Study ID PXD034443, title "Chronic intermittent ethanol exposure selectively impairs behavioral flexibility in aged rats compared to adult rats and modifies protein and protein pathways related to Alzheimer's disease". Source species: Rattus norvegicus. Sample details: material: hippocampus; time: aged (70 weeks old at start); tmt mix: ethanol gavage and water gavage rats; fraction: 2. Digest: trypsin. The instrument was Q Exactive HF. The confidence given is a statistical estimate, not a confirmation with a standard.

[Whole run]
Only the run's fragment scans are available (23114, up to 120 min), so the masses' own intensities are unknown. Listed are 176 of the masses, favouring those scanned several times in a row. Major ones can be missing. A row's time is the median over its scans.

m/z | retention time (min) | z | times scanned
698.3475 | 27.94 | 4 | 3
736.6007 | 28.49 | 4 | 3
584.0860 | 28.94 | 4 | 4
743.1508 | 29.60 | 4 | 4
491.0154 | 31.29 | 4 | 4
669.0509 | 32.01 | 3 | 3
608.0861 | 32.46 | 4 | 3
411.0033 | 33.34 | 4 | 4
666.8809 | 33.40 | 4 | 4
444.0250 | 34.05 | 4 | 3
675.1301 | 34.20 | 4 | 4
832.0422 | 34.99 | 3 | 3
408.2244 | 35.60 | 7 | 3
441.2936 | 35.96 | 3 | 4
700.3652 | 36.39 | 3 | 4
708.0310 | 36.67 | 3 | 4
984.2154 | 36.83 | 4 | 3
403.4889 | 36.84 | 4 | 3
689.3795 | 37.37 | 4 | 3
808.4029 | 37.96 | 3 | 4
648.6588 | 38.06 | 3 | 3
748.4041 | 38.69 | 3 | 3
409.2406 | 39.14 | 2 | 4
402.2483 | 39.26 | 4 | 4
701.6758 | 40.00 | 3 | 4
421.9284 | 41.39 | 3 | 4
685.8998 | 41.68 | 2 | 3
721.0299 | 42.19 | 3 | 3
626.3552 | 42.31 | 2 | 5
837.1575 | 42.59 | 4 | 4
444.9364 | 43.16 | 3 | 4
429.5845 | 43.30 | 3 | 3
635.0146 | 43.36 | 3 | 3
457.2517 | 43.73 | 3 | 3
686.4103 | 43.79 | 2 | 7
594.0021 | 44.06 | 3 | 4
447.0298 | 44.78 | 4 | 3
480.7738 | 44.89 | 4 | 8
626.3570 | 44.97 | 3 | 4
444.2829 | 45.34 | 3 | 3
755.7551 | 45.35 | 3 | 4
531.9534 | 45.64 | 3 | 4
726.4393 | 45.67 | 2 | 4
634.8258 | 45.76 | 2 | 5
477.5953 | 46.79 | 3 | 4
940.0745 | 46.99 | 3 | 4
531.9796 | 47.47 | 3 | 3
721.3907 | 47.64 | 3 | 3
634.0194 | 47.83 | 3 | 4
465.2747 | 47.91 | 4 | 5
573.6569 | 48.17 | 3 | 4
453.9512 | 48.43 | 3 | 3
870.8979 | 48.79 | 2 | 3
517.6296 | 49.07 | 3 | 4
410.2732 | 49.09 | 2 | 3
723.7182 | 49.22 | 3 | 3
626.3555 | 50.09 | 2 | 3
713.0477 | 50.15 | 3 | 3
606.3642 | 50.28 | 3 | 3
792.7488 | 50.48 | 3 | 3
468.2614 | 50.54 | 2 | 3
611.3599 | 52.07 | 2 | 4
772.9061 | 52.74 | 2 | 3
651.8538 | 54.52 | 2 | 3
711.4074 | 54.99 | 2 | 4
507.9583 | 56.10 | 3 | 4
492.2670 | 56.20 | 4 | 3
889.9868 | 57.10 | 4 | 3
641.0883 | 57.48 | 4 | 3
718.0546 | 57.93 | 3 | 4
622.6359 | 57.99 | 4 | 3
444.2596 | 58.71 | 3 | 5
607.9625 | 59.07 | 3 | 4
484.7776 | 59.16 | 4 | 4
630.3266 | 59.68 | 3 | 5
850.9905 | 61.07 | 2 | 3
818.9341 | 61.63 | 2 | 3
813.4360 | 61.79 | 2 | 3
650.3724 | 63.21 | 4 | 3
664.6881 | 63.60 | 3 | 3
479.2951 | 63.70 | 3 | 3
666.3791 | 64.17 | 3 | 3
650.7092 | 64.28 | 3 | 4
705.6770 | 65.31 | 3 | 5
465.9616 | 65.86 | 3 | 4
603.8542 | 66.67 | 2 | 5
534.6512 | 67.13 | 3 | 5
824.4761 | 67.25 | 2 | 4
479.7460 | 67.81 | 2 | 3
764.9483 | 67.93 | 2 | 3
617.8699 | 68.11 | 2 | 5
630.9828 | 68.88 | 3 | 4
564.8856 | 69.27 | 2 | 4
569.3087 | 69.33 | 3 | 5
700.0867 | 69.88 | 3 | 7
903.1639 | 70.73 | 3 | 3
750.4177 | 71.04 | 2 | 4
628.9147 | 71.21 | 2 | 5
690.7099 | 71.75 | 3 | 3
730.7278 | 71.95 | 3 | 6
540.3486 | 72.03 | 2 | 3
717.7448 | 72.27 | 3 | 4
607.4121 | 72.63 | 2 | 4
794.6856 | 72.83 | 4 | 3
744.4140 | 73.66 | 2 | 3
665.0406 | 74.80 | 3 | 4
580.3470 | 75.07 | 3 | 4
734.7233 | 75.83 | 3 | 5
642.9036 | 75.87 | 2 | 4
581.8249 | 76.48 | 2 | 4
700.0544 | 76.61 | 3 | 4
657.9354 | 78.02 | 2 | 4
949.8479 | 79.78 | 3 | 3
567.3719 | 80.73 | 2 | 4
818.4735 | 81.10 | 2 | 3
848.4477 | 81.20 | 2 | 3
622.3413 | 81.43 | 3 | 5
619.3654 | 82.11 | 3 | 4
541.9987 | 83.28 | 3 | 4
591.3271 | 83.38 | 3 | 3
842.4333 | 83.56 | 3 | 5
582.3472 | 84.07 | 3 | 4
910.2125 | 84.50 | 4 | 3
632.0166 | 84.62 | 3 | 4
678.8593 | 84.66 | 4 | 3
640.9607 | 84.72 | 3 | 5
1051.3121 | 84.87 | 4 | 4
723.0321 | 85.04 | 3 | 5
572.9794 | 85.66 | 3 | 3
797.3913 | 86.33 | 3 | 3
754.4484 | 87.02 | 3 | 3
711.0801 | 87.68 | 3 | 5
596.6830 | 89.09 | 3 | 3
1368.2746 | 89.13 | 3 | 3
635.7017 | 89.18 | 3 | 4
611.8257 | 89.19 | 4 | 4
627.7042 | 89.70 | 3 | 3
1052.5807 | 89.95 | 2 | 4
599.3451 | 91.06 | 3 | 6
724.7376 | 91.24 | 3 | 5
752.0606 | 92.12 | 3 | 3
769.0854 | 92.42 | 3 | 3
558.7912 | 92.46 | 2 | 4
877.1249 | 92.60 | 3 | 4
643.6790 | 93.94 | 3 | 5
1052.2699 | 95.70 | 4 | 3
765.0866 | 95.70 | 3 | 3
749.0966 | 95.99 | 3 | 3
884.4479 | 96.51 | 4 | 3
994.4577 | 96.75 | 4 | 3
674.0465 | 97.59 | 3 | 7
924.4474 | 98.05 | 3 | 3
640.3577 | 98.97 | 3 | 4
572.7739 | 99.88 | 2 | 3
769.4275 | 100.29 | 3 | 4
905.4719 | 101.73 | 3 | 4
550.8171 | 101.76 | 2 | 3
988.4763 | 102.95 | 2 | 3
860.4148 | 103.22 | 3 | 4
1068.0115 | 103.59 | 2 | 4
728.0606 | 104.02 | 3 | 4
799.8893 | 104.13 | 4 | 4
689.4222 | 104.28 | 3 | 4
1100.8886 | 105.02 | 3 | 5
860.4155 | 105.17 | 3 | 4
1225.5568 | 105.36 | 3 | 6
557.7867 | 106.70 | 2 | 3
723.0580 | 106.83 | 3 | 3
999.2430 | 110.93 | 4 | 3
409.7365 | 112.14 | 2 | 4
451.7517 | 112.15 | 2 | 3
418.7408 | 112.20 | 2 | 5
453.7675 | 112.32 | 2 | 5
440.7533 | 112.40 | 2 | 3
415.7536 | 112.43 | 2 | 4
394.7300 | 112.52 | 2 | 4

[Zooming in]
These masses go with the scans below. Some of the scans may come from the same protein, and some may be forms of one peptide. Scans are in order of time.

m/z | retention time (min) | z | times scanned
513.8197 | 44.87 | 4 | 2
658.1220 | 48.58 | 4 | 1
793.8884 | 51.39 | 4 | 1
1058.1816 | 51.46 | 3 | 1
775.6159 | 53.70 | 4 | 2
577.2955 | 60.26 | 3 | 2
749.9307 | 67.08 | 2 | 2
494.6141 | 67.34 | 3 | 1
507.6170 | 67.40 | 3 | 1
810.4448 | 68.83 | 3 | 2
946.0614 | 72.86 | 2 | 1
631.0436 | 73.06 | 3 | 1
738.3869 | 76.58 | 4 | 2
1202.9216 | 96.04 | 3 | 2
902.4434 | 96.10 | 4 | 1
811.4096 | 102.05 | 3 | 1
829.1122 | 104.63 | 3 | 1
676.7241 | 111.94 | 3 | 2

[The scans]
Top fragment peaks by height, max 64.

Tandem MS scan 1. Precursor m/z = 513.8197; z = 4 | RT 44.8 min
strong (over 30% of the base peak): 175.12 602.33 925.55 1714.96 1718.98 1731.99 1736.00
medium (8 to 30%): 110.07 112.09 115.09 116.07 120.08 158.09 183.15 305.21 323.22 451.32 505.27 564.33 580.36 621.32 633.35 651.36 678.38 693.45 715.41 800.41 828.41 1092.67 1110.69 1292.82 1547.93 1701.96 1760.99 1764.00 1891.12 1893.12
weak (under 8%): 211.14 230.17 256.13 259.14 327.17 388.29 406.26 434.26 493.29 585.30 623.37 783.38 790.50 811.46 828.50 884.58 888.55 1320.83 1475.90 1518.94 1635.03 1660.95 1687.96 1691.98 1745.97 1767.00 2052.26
Best candidate: (tmtpro)-K(tmtpro)FSRPLLPSAATR
Chance of being right: 99%
Other contenders: nothing close
Protein: RCG57798, isoform CRA_a (rCG_57798, A6JHL9)
Fragment matches: 112.09 is R-NH3 immonium; 120.08 is F immonium; 158.09 is y1-NH3; 175.12 is y1; 256.13 is internal PSA; 259.14 is y2-NH3; 305.21 is intact tag; 327.17 is internal PSAA; 505.27 is y5; 585.30 is y6-NH3; 602.33 is y6; 715.41 is y7; 811.46 is y8-NH3; 828.50 is y8; 884.58 is b2; 925.55 is y9; 1110.69 is b4-NH3; 1320.83 is b6-NH3; 1635.03 is b9; 2052.26 is parent

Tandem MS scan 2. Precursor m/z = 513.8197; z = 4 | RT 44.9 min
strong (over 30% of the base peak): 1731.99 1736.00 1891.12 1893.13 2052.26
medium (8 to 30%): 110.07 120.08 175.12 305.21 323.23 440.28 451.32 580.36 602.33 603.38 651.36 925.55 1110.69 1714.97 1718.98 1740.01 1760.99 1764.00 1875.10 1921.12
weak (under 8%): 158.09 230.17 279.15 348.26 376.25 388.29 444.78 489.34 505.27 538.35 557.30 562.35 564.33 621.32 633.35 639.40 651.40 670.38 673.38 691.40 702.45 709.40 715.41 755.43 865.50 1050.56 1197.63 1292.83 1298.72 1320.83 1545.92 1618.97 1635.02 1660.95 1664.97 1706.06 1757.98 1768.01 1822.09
Same precursor as scan 1 and at about the same time. Recurring here: scan 1's b9, y1, y5, y6, y7 and y9.
Best candidate: (tmtpro)-K(tmtpro)FSRPLLPSAATR
Chance of being right: 90%
Other contenders: nothing close
Protein: RCG57798, isoform CRA_a (rCG_57798, A6JHL9)
Fragment matches: 120.08 is F immonium; 158.09 is y1-NH3; 175.12 is y1; 305.21 is intact tag; 505.27 is y5; 602.33 is y6; 715.41 is y7; 925.55 is y9; 1110.69 is b4-NH3; 1298.72 is y12-NH3; 1320.83 is b6-NH3; 1635.02 is b9; 1706.06 is b10; 2052.26 is parent

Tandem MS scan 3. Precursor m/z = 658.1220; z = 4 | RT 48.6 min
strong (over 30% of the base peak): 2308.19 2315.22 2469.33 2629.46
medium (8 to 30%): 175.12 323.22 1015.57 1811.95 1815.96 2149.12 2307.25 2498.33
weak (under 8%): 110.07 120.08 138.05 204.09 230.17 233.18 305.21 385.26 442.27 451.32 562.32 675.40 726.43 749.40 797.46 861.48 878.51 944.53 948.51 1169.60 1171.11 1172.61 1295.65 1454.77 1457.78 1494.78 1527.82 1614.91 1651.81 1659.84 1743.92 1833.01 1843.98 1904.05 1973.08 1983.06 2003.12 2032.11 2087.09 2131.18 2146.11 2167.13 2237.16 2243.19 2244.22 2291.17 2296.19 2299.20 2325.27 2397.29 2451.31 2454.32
Best candidate: none found

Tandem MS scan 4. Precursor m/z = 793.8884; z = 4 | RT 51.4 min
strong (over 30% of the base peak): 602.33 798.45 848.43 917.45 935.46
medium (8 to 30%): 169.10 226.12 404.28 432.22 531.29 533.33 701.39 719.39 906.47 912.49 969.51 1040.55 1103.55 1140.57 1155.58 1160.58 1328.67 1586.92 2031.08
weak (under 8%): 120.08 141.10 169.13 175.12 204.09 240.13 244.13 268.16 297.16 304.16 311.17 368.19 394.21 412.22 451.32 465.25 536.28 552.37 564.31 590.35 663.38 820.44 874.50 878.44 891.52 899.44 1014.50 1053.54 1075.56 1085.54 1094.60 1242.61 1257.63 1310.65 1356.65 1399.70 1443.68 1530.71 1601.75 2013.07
Best candidate: (tmtpro)-VEGEESPAGPAAATASSNSDAGNPVAVQER
Chance of being right: 99%
Other contenders: nothing close
Protein: protein-serine/threonine phosphatase (Ppm1b, A0A0G2K7Q5)
Fragment matches: 141.10 is internal PA-CO; 169.10 is internal PA; 175.12 is y1; 226.12 is internal PAG; 240.13 is internal PAA; 244.13 is internal AAT; 297.16 is internal AGPA; 304.16 is y2; 311.17 is internal NPV; 368.19 is internal GNPV; 394.21 is internal PAGPA; 404.28 is b1; 412.22 is internal PAAAT; 432.22 is y3; 465.25 is internal PAGPAA; 531.29 is y4; 533.33 is b2; 590.35 is b3; 602.33 is y5; 701.39 is y6; 719.39 is b4; 798.45 is y7; 820.44 is a5; 848.43 is b5; 912.49 is y8; 917.45 is b6-H2O; 935.46 is b6; 969.51 is y9; 1014.50 is b7-H2O; 1040.55 is y10; 1075.56 is a8; 1085.54 is b8-H2O; 1103.55 is b8; 1155.58 is y11; 1160.58 is b9; 1242.61 is y12; 1257.63 is b10; 1310.65 is b11-H2O; 1328.67 is b11; 1356.65 is y13; 1399.70 is b12; 1443.68 is y14; 1530.71 is y15; 1601.75 is y16

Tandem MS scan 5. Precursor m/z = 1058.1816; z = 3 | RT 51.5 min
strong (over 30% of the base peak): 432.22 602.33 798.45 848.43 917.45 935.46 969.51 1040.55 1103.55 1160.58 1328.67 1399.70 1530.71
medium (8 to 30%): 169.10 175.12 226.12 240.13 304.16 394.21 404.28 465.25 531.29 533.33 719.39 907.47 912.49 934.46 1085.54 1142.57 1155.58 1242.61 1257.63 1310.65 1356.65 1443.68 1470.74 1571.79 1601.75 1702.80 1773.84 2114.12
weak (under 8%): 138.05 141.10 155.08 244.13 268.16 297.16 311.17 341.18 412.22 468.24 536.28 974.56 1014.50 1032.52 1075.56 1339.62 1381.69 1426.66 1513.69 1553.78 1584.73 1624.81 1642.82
The same neutral mass as scan 4, in a different charge state and at about the same time. The peaks in common include scan 4's y9, y10, y11, y12, y13, y14, y15 and y16.
Best candidate: (tmtpro)-VEGEESPAGPAAATASSNSDAGNPVAVQER
Chance of being right: 99%
Other contenders: nothing close
Protein: protein-serine/threonine phosphatase (Ppm1b, A0A0G2K7Q5)
Fragment matches: 141.10 is internal PA-CO; 155.08 is internal GP; 169.10 is internal PA; 175.12 is y1; 226.12 is internal PAG; 240.13 is internal PAA; 244.13 is internal AAT; 297.16 is internal AGPA; 304.16 is y2; 311.17 is internal NPV; 394.21 is internal PAGPA; 404.28 is b1; 412.22 is internal PAAAT; 432.22 is y3; 465.25 is internal PAGPAA; 531.29 is y4; 533.33 is b2; 602.33 is y5; 719.39 is b4; 798.45 is y7; 848.43 is b5; 907.47 is a6; 912.49 is y8; 917.45 is b6-H2O; 935.46 is b6; 969.51 is y9; 1014.50 is b7-H2O; 1032.52 is b7; 1040.55 is y10; 1075.56 is a8; 1085.54 is b8-H2O; 1103.55 is b8; 1142.57 is b9-H2O; 1155.58 is y11; 1160.58 is b9; 1242.61 is y12; 1257.63 is b10; 1310.65 is b11-H2O; 1328.67 is b11; 1339.62 is y13-NH3; 1356.65 is y13; 1381.69 is b12-H2O; 1399.70 is b12; 1426.66 is y14-NH3; 1443.68 is y14; 1470.74 is b13; 1513.69 is y15-NH3; 1530.71 is y15; 1553.78 is b14-H2O; 1571.79 is b14; 1584.73 is y16-NH3; 1601.75 is y16; 1624.81 is b15-H2O; 1642.82 is b15; 1702.80 is y17; 1773.84 is y18

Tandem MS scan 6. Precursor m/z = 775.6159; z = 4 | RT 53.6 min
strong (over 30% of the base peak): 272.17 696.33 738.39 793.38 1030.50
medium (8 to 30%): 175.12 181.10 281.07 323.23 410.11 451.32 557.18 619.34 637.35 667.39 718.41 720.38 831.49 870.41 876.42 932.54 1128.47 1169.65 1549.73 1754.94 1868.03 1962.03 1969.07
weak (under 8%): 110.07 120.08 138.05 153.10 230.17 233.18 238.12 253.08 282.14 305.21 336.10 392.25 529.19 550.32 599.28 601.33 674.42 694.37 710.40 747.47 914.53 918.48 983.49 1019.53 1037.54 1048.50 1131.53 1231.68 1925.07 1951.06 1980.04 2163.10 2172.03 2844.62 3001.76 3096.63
Best candidate: unidentified

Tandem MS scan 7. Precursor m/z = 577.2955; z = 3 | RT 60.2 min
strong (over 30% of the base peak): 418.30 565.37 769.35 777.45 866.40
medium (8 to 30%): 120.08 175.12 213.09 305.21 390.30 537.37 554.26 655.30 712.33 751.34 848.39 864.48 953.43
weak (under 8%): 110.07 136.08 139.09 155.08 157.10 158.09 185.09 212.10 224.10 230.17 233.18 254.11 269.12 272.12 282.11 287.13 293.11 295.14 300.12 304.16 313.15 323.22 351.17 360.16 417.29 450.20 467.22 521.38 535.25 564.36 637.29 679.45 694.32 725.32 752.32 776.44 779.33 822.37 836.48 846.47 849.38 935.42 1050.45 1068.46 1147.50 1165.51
Best candidate: (tmtpro)-IFPDSPGGTSYER
Chance of being right: 99%
Other contenders: nothing close
Protein: NADH dehydrogenase [ubiquinone] 1 beta subcomplex subunit 9 (Ndufb9, B5DER0)
Fragment matches: 120.08 is F immonium; 136.08 is Y immonium; 155.08 is internal PG; 157.10 is internal SP-CO; 158.09 is y1-NH3; 175.12 is y1; 185.09 is internal SP; 212.10 is internal PGG; 213.09 is internal PD; 282.11 is internal PDS-H2O; 287.13 is y2-NH3; 293.11 is internal YE; 300.12 is internal PDS; 304.16 is y2; 305.21 is intact tag; 313.15 is internal PGGT; 360.16 is internal FPD; 390.30 is a1; 418.30 is b1; 450.20 is y3-NH3; 467.22 is y3; 537.37 is a2; 554.26 is y4; 565.37 is b2; 637.29 is y5-H2O; 655.30 is y5; 694.32 is y6-H2O; 712.33 is y6; 751.34 is y7-H2O; 752.32 is y7-NH3; 769.35 is y7; 777.45 is b4; 836.48 is a5; 846.47 is b5-H2O; 848.39 is y8-H2O; 849.38 is y8-NH3; 864.48 is b5; 866.40 is y8; 935.42 is y9-H2O; 953.43 is y9; 1050.45 is y10-H2O; 1068.46 is y10; 1147.50 is y11-H2O; 1165.51 is y11

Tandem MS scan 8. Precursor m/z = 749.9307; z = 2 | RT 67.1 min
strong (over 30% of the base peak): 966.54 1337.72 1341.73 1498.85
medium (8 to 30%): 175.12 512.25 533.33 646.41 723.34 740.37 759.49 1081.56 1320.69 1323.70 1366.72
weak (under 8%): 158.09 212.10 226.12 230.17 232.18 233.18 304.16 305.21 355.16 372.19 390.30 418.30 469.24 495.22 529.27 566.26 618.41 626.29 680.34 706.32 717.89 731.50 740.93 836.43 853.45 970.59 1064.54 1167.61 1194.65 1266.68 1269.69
Best candidate: (tmtpro)-IDIIPNPQER
Chance of being right: 99%
Other contenders: nothing close
Protein: Heat shock protein HSP 90-beta (Hsp90ab1, P34058)
Fragment matches: 158.09 is y1-NH3; 175.12 is y1; 304.16 is y2; 305.21 is intact tag; 355.16 is internal PQE; 390.30 is a1; 418.30 is b1; 512.25 is y4-NH3; 529.27 is y4; 533.33 is b2; 566.26 is internal PNPQE; 618.41 is a3; 626.29 is y5-NH3; 646.41 is b3; 723.34 is y6-NH3; 731.50 is a4; 740.37 is y6; 740.93 is parent-H2O^2; 759.49 is b4; 836.43 is y7-NH3; 853.45 is y7; 966.54 is y8; 970.59 is b6; 1064.54 is y9-NH3; 1081.56 is y9; 1498.85 is parent

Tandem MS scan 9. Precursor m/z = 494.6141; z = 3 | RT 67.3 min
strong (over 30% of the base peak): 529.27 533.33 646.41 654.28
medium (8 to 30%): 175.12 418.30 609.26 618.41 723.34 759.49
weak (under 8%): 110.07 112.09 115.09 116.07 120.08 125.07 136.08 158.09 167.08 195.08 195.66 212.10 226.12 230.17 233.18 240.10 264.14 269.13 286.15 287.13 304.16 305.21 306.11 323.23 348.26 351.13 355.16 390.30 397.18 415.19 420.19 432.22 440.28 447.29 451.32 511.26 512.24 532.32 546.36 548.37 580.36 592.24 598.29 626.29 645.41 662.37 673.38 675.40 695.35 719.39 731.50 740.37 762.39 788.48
Best candidate: unidentified

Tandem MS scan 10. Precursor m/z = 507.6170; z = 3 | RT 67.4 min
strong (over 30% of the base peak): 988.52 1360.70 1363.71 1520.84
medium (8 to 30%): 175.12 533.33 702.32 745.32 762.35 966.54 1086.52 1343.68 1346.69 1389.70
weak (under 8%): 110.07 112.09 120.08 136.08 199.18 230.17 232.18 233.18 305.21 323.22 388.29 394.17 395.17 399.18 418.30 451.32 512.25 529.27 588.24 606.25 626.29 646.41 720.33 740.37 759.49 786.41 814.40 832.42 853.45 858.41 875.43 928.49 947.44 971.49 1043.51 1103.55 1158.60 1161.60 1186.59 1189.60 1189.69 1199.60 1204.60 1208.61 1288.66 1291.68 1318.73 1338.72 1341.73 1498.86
Best candidate: no peptide assigned

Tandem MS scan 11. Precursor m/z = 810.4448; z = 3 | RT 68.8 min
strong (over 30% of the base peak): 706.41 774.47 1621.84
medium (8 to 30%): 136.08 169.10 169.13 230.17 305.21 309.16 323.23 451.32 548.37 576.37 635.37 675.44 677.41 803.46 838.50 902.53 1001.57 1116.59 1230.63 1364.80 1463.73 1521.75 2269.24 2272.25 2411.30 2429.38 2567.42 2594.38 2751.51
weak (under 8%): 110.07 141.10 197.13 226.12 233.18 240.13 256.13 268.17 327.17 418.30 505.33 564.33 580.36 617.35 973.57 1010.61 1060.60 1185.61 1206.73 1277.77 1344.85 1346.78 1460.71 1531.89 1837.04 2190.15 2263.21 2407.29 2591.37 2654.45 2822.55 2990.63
Best candidate: (tmtpro)-SIAVYYDNPQTVPPEK(tmtpro)
Chance of being right: 99%
Other contenders: nothing close
Protein: Testis expressed 264 (Tex264, A6I2V0)
Fragment matches: 136.08 is Y immonium; 305.21 is intact tag; 309.16 is internal PQT-H2O; 327.17 is internal PQT; 451.32 is y1; 505.33 is b2; 548.37 is a3; 576.37 is b3; 580.36 is y2; 675.44 is b4; 677.41 is y3; 774.47 is y4; 838.50 is b5; 973.57 is a6; 1001.57 is b6; 1116.59 is b7; 1230.63 is b8

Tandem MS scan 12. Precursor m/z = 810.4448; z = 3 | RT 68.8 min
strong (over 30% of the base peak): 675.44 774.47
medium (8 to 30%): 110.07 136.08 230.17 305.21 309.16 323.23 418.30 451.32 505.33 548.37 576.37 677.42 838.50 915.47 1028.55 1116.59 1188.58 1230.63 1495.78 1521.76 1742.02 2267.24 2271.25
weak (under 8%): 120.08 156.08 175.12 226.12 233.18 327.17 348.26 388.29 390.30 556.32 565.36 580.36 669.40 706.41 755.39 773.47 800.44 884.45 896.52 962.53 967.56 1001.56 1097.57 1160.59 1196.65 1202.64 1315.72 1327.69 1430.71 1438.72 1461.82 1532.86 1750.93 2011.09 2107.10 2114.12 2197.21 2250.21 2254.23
Same precursor as scan 11 and at about the same time. Recurring here: scan 11's b5, b6, b7, b8, y1, y2, y3 and y4.
Best candidate: (tmtpro)-SIAVYYDNPQTVPPEK(tmtpro)
Chance of being right: 98%
Other contenders: nothing close
Protein: Testis expressed 264 (Tex264, A6I2V0)
Fragment matches: 136.08 is Y immonium; 226.12 is internal PQ; 305.21 is intact tag; 309.16 is internal PQT-H2O; 327.17 is internal PQT; 451.32 is y1; 505.33 is b2; 548.37 is a3; 576.37 is b3; 580.36 is y2; 675.44 is b4; 677.42 is y3; 774.47 is y4; 838.50 is b5; 1001.56 is b6; 1116.59 is b7; 1202.64 is a8; 1230.63 is b8; 1327.69 is b9; 1438.72 is b10-NH3

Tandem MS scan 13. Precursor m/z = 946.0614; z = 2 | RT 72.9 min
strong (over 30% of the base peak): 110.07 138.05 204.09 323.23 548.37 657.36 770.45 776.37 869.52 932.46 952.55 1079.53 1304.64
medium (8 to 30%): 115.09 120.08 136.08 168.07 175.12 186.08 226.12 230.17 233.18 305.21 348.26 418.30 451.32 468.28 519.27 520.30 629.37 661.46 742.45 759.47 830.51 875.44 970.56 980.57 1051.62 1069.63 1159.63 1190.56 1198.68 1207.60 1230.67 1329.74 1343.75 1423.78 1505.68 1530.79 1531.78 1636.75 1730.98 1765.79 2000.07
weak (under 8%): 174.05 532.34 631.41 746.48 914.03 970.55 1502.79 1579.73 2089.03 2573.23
Best candidate: (tmtpro)-LNVQAAEEALPK(tmtpro)
Chance of being right: 99%
Other contenders: nothing close
Protein: Glycerol-3-phosphate dehydrogenase, mitochondrial (Gpd2, P35571)
Fragment matches: 305.21 is intact tag; 418.30 is b1; 451.32 is y1; 532.34 is b2; 548.37 is y2; 631.41 is b3; 661.46 is y3; 759.47 is b4; 830.51 is b5; 1159.63 is b8; 1230.67 is b9; 1343.75 is b10; 1423.78 is b11-NH3

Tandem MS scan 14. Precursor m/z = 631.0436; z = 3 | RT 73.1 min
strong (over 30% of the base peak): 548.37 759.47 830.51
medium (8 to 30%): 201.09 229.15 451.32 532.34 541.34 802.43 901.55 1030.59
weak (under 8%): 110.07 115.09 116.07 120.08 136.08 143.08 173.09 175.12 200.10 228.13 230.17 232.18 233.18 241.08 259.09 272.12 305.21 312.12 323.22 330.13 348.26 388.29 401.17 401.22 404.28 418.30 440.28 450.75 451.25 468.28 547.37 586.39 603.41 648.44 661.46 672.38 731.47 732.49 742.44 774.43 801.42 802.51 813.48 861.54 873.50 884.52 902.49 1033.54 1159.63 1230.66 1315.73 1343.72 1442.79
The same neutral mass as scan 13, at another charge and at about the same time. Shared peaks include that scan's b2, b4, b5, b8, b9, y1, y2 and y3.
Best candidate: (tmtpro)-LNVQAAEEALPK(tmtpro)
Chance of being right: 99%
Other contenders: nothing close
Protein: Glycerol-3-phosphate dehydrogenase, mitochondrial (Gpd2, P35571)
Fragment matches: 115.09 is internal AA-CO; 143.08 is internal AA; 173.09 is internal AE-CO; 200.10 is internal QA; 201.09 is internal AE; 228.13 is internal VQ; 241.08 is internal EE-H2O; 259.09 is internal EE; 272.12 is internal AAE; 305.21 is intact tag; 312.12 is internal AEE-H2O; 330.13 is internal AEE; 401.17 is internal AAEE; 418.30 is b1; 451.32 is y1; 532.34 is b2; 548.37 is y2; 603.41 is a3; 661.46 is y3; 731.47 is a4; 732.49 is y4; 742.44 is b4-NH3; 759.47 is b4; 802.51 is a5; 813.48 is b5-NH3; 830.51 is b5; 861.54 is y5; 884.52 is b6-NH3; 901.55 is b6; 1030.59 is b7; 1159.63 is b8; 1230.66 is b9

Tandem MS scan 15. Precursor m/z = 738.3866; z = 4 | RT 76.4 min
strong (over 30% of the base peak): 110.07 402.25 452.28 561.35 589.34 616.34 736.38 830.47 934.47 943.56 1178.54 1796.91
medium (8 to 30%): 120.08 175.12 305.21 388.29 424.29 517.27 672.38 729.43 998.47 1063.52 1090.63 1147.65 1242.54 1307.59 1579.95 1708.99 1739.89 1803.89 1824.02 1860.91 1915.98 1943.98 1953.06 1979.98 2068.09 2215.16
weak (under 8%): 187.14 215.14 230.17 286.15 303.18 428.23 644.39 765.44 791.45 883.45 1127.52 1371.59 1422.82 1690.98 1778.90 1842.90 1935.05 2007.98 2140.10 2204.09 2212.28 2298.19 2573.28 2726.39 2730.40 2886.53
Best candidate: (tmtpro)-FHM(ox)FDEDEK(tmtpro)GFITIVDVQR
Chance of being right: 99%
Other contenders: nothing close
Protein: Glycerol-3-phosphate dehydrogenase, mitochondrial (Gpd2, P35571)
Fragment matches: 110.07 is H immonium; 120.08 is F immonium; 175.12 is y1; 187.14 is internal IT-CO; 215.14 is internal IT; 286.15 is y2-NH3; 303.18 is y2; 305.21 is intact tag; 402.25 is y3; 424.29 is a1; 452.28 is b1; 517.27 is y4; 561.35 is a2; 589.34 is b2; 616.34 is y5; 672.38 is b3-CH4SO; 729.43 is y6; 736.38 is b3; 830.47 is y7; 883.45 is b4; 934.47 is b5-CH4SO; 943.56 is y8; 998.47 is b5; 1063.52 is b6-CH4SO; 1090.63 is y9; 1127.52 is b6; 1147.65 is y10; 1178.54 is b7-CH4SO; 1242.54 is b7; 1307.59 is b8-CH4SO; 1371.59 is b8; 1579.95 is y11; 1690.98 is y12-H2O; 1708.99 is y12; 1739.89 is b9-CH4SO; 1796.91 is b10-CH4SO; 1803.89 is b9; 1824.02 is y13; 1842.90 is b10-H2O; 1860.91 is b10; 1935.05 is y14-H2O; 1943.98 is b11-CH4SO; 1953.06 is y14; 1979.98 is a11; 2007.98 is b11; 2068.09 is y15; 2204.09 is b13-H2O; 2215.16 is y16; 2298.19 is y17-CH4SO

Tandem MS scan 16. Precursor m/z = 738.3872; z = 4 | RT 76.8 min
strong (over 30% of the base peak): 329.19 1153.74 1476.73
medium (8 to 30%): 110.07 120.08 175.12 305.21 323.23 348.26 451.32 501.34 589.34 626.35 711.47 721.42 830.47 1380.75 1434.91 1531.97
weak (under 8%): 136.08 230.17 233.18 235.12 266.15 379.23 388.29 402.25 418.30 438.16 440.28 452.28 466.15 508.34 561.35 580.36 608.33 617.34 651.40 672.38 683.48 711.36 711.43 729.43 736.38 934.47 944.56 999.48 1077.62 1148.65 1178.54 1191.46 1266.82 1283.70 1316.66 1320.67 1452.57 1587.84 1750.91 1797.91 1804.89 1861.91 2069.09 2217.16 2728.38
Same precursor as scan 15 and at about the same time. Recurring here: scan 15's b1, b2, b3, y1, y3, y6 and y7.
Best candidate: (tmtpro)-FHM(ox)FDEDEK(tmtpro)GFITIVDVQR
Chance of being right: 90%
Other contenders: nothing close
Protein: Glycerol-3-phosphate dehydrogenase, mitochondrial (Gpd2, P35571)
Fragment matches: 110.07 is H immonium; 120.08 is F immonium; 175.12 is y1; 305.21 is intact tag; 402.25 is y3; 452.28 is b1; 561.35 is a2; 589.34 is b2; 672.38 is b3-CH4SO; 729.43 is y6; 736.38 is b3; 830.47 is y7; 934.47 is b5-CH4SO; 1178.54 is b7-CH4SO

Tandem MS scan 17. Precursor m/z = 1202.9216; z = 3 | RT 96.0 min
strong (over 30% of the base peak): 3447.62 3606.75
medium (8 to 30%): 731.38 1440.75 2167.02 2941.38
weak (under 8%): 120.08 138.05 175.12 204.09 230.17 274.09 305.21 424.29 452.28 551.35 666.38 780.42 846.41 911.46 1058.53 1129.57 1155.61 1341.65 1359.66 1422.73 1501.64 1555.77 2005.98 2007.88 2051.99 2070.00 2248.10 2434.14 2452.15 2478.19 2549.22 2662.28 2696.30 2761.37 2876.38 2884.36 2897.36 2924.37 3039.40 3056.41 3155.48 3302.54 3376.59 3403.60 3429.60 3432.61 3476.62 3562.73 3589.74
Best candidate: (tmtpro)-FVDGGMFATELEYMRDPSTPLVDLNSNQR
Chance of being right: 99%
Other contenders: nothing close
Protein: Phosphoinositide 3-kinase regulatory subunit 4 (Pik3r4, P0C0R5)
Fragment matches: 120.08 is F immonium; 175.12 is y1; 305.21 is intact tag; 424.29 is a1; 452.28 is b1; 551.35 is b2; 666.38 is b3; 731.38 is y6; 780.42 is b5; 846.41 is y7; 911.46 is b6; 1058.53 is b7; 1129.57 is b8; 1155.61 is y10; 1341.65 is b10-H2O; 1359.66 is b10; 1422.73 is y13-H2O; 1440.75 is y13; 1555.77 is y14; 2005.98 is y17; 2051.99 is b15; 2167.02 is b16; 2248.10 is y19; 2434.14 is b19-H2O; 2452.15 is b19; 2478.19 is y21; 2662.28 is b21; 2696.30 is y23; 2761.37 is b22; 2876.38 is b23; 2884.36 is y25; 2924.37 is y26-NH3; 2941.38 is y26; 3039.40 is y27-NH3; 3056.41 is y27; 3155.48 is y28; 3606.75 is parent

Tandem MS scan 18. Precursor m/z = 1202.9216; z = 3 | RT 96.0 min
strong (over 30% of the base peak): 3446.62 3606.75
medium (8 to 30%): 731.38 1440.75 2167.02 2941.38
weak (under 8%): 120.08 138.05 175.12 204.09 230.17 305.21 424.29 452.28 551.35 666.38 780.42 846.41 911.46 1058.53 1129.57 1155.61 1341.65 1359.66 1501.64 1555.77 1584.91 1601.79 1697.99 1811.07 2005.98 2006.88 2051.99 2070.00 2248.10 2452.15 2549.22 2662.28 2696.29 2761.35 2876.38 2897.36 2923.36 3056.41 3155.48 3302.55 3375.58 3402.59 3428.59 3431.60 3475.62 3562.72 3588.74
The same precursor as scan 17 and at about the same time. Recurring here: that scan's y13, y14, y17, y19, y23, y26, y27 and y28.
Best candidate: (tmtpro)-FVDGGMFATELEYMRDPSTPLVDLNSNQR
Chance of being right: 99%
Other contenders: nothing close
Protein: Phosphoinositide 3-kinase regulatory subunit 4 (Pik3r4, P0C0R5)
Fragment matches: 120.08 is F immonium; 175.12 is y1; 305.21 is intact tag; 424.29 is a1; 452.28 is b1; 551.35 is b2; 666.38 is b3; 731.38 is y6; 780.42 is b5; 846.41 is y7; 911.46 is b6; 1058.53 is b7; 1129.57 is b8; 1155.61 is y10; 1341.65 is b10-H2O; 1359.66 is b10; 1440.75 is y13; 1555.77 is y14; 1601.79 is b12; 2005.98 is y17; 2051.99 is b15; 2167.02 is b16; 2248.10 is y19; 2452.15 is b19; 2549.22 is b20; 2662.28 is b21; 2696.29 is y23; 2761.35 is b22; 2876.38 is b23; 2923.36 is y26-H2O; 2941.38 is y26; 3056.41 is y27; 3155.48 is y28; 3606.75 is parent

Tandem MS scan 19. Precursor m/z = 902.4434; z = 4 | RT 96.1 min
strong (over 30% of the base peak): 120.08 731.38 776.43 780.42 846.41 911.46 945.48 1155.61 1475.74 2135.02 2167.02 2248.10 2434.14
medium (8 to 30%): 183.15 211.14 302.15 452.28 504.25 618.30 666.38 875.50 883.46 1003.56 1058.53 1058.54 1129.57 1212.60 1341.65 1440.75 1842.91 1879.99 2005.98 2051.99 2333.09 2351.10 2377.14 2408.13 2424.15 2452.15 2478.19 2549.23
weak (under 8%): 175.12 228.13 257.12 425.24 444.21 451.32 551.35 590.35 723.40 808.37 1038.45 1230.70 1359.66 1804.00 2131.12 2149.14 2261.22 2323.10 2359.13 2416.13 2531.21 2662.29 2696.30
Same neutral mass as scan 17, at another charge and at about the same time. Recurring here: scan 17's y6, y7, y10, y13, y17, y19, y21 and y23.
Best candidate: (tmtpro)-FVDGGMFATELEYMRDPSTPLVDLNSNQR
Chance of being right: 99%
Other contenders: nothing close
Protein: Phosphoinositide 3-kinase regulatory subunit 4 (Pik3r4, P0C0R5)
Fragment matches: 120.08 is F immonium; 175.12 is y1; 183.15 is internal PL-CO; 211.14 is internal PL; 228.13 is internal LN; 425.24 is internal PLVD; 452.28 is b1; 504.25 is y4; 551.35 is b2; 618.30 is y5; 666.38 is b3; 723.40 is b4; 731.38 is y6; 780.42 is b5; 846.41 is y7; 883.46 is a6; 911.46 is b6; 945.48 is y8; 1058.53 is b7; 1129.57 is b8; 1155.61 is y10; 1212.60 is b9-H2O; 1341.65 is b10-H2O; 1359.66 is b10; 1440.75 is y13; 1842.91 is y16; 2005.98 is y17; 2051.99 is b15; 2135.02 is y18; 2167.02 is b16; 2248.10 is y19; 2323.10 is a18; 2333.09 is b18-H2O; 2351.10 is b18; 2359.13 is y20-H2O; 2377.14 is y20; 2424.15 is a19; 2434.14 is b19-H2O; 2452.15 is b19; 2478.19 is y21; 2531.21 is b20-H2O; 2662.29 is b21; 2696.30 is y23

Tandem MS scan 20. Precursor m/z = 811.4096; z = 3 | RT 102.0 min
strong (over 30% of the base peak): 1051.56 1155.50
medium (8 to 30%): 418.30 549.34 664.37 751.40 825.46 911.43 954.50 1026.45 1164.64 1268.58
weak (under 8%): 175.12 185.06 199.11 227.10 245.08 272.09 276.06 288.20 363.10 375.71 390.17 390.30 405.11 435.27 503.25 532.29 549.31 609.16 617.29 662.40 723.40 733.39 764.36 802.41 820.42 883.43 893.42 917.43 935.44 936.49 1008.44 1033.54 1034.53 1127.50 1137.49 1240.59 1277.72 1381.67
Best candidate: (tmtpro)-IMDSC(cam)DELIPEYLNFIR
Chance of being right: 99%
Other contenders: nothing close
Protein: Heat shock protein HSP 90-beta (Hsp90ab1, P34058)
Fragment matches: 175.12 is y1; 199.11 is internal PE-CO; 227.10 is internal PE; 245.08 is internal DE; 276.06 is internal C(cam)D; 288.20 is y2; 363.10 is internal DSC(cam); 390.17 is internal PEY; 390.30 is a1; 405.11 is internal C(cam)DE; 418.30 is b1; 435.27 is y3; 503.25 is internal IPEY; 532.29 is y4-NH3; 549.31 is y4; 549.34 is b2; 617.29 is internal PEYLN; 662.40 is y5; 664.37 is b3; 723.40 is a4; 733.39 is b4-H2O; 751.40 is b4; 764.36 is internal PEYLNF; 825.46 is y6; 883.43 is a5; 893.42 is b5-H2O; 911.43 is b5; 936.49 is y7-H2O; 954.50 is y7; 1008.44 is b6-H2O; 1026.45 is b6; 1033.54 is y8-H2O; 1034.53 is y8-NH3; 1051.56 is y8; 1127.50 is a7; 1137.49 is b7-H2O; 1155.50 is b7; 1164.64 is y9; 1240.59 is a8; 1268.58 is b8; 1277.72 is y10; 1381.67 is b9

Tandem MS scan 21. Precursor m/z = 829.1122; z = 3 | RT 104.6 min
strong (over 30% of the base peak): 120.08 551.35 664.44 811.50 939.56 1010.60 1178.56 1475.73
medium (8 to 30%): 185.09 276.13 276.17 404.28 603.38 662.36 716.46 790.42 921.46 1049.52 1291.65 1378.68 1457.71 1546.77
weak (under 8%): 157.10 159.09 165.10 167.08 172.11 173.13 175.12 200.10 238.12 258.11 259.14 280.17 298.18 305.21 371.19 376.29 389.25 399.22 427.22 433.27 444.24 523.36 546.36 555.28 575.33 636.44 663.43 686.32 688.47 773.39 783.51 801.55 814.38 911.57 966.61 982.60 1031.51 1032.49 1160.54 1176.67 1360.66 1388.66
Best candidate: (tmtpro)-VFLFQAPSLEQMQSWITR
Chance of being right: 99%
Other contenders: nothing close
Protein: RCG57798, isoform CRA_a (rCG_57798, A6JHL9)
Fragment matches: 120.08 is F immonium; 157.10 is internal PS-CO; 159.09 is W immonium; 167.08 is internal PS-H2O; 172.11 is internal QA-CO; 175.12 is y1; 185.09 is internal PS; 200.10 is internal QA; 258.11 is internal EQ; 259.14 is y2-NH3; 276.13 is internal FQ; 276.17 is y2; 280.17 is internal PSL-H2O; 298.18 is internal PSL; 305.21 is intact tag; 371.19 is internal LEQ; 376.29 is a1; 389.25 is y3; 404.28 is b1; 427.22 is internal PSLE; 523.36 is a2; 551.35 is b2; 555.28 is internal PSLEQ; 575.33 is y4; 636.44 is a3; 662.36 is y5; 664.44 is b3; 686.32 is internal PSLEQM; 773.39 is y6-NH3; 783.51 is a4; 790.42 is y6; 811.50 is b4; 911.57 is a5; 921.46 is y7; 939.56 is b5; 982.60 is a6; 1010.60 is b6; 1031.51 is y8-H2O; 1032.49 is y8-NH3; 1049.52 is y8; 1160.54 is y9-H2O; 1176.67 is b8-H2O; 1178.56 is y9; 1291.65 is y10; 1360.66 is y11-H2O; 1378.68 is y11; 1457.71 is y12-H2O; 1475.73 is y12; 1546.77 is y13

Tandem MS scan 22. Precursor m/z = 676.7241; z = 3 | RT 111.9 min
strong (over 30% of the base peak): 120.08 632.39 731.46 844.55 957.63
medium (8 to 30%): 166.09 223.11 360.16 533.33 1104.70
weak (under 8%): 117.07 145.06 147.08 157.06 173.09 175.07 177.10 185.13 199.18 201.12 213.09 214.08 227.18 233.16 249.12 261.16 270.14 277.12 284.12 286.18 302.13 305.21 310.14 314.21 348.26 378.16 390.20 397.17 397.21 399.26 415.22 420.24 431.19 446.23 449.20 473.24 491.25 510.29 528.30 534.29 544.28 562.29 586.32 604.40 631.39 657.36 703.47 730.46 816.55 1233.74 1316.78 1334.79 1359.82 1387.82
Best candidate: (tmtpro)-DLVVLLFETALLSSGF
Chance of being right: 99%
Other contenders: nothing close
Protein: Heat shock protein HSP 90-beta (Hsp90ab1, P34058)
Fragment matches: 117.07 is internal SG-CO; 120.08 is F immonium; 145.06 is internal SG; 147.08 is internal SS-CO; 157.06 is internal SS-H2O; 166.09 is y1; 173.09 is internal TA; 175.07 is internal SS; 185.13 is internal AL; 199.18 is internal LL-CO; 201.12 is internal LS; 223.11 is y2; 227.18 is internal LL; 233.16 is internal LF-CO; 249.12 is internal FE-CO; 261.16 is internal LF; 277.12 is internal FE; 284.12 is internal ETA-H2O; 286.18 is internal TAL; 302.13 is internal ETA; 305.21 is intact tag; 310.14 is y3; 314.21 is internal LLS; 390.20 is internal LFE; 397.17 is y4; 399.26 is internal TALL; 415.22 is internal ETAL; 420.24 is b1; 449.20 is internal FETA; 491.25 is internal LFET; 533.33 is b2; 604.40 is a3; 632.39 is b3; 703.47 is a4; 731.46 is b4; 816.55 is a5; 844.55 is b5; 957.63 is b6; 1104.70 is b7; 1233.74 is b8; 1316.78 is b9-H2O; 1334.79 is b9; 1387.82 is b10-H2O

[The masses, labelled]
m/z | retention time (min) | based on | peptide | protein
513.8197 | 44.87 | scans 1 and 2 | (tmtpro)-K(tmtpro)FSRPLLPSAATR | RCG57798, isoform CRA_a (A6JHL9)
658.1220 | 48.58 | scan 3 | no label | -
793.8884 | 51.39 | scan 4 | (tmtpro)-VEGEESPAGPAAATASSNSDAGNPVAVQER | Ppm1b
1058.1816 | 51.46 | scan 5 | (tmtpro)-VEGEESPAGPAAATASSNSDAGNPVAVQER | Ppm1b
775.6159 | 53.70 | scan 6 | no label | -
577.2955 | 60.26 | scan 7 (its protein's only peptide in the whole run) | (tmtpro)-IFPDSPGGTSYER | Ndufb9 (rests on one peptide)
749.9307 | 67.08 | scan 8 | (tmtpro)-IDIIPNPQER | Hsp90ab1
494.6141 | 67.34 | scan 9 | no label | -
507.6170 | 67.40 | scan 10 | no label | -
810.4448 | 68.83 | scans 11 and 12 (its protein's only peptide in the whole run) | (tmtpro)-SIAVYYDNPQTVPPEK(tmtpro) | Tex264 (rests on one peptide)
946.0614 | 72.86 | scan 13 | (tmtpro)-LNVQAAEEALPK(tmtpro) | Gpd2
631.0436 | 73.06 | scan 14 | (tmtpro)-LNVQAAEEALPK(tmtpro) | Gpd2
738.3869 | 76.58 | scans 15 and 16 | (tmtpro)-FHM(ox)FDEDEK(tmtpro)GFITIVDVQR | Gpd2
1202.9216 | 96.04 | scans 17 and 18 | (tmtpro)-FVDGGMFATELEYMRDPSTPLVDLNSNQR | Pik3r4
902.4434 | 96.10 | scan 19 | (tmtpro)-FVDGGMFATELEYMRDPSTPLVDLNSNQR | Pik3r4
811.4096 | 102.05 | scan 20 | (tmtpro)-IMDSC(cam)DELIPEYLNFIR | Hsp90ab1
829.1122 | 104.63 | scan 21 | (tmtpro)-VFLFQAPSLEQMQSWITR | RCG57798, isoform CRA_a (A6JHL9)
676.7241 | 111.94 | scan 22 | (tmtpro)-DLVVLLFETALLSSGF | Hsp90ab1

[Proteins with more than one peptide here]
- Scans 1, 2 and 21: 2 peptides of RCG57798, isoform CRA_a (rCG_57798, A6JHL9). These scans cover residues 745-762 and 784-796 of its 923 residues.
- Scans 8, 20 and 22: 3 peptides of Heat shock protein HSP 90-beta (Hsp90ab1, P34058). These scans cover residues 73-82, 362-378 and 653-668 of its 724 residues.
- Scans 13, 14, 15 and 16: 2 peptides of Glycerol-3-phosphate dehydrogenase, mitochondrial (Gpd2, P35571). These scans cover residues 561-572 and 632-650 of its 727 residues.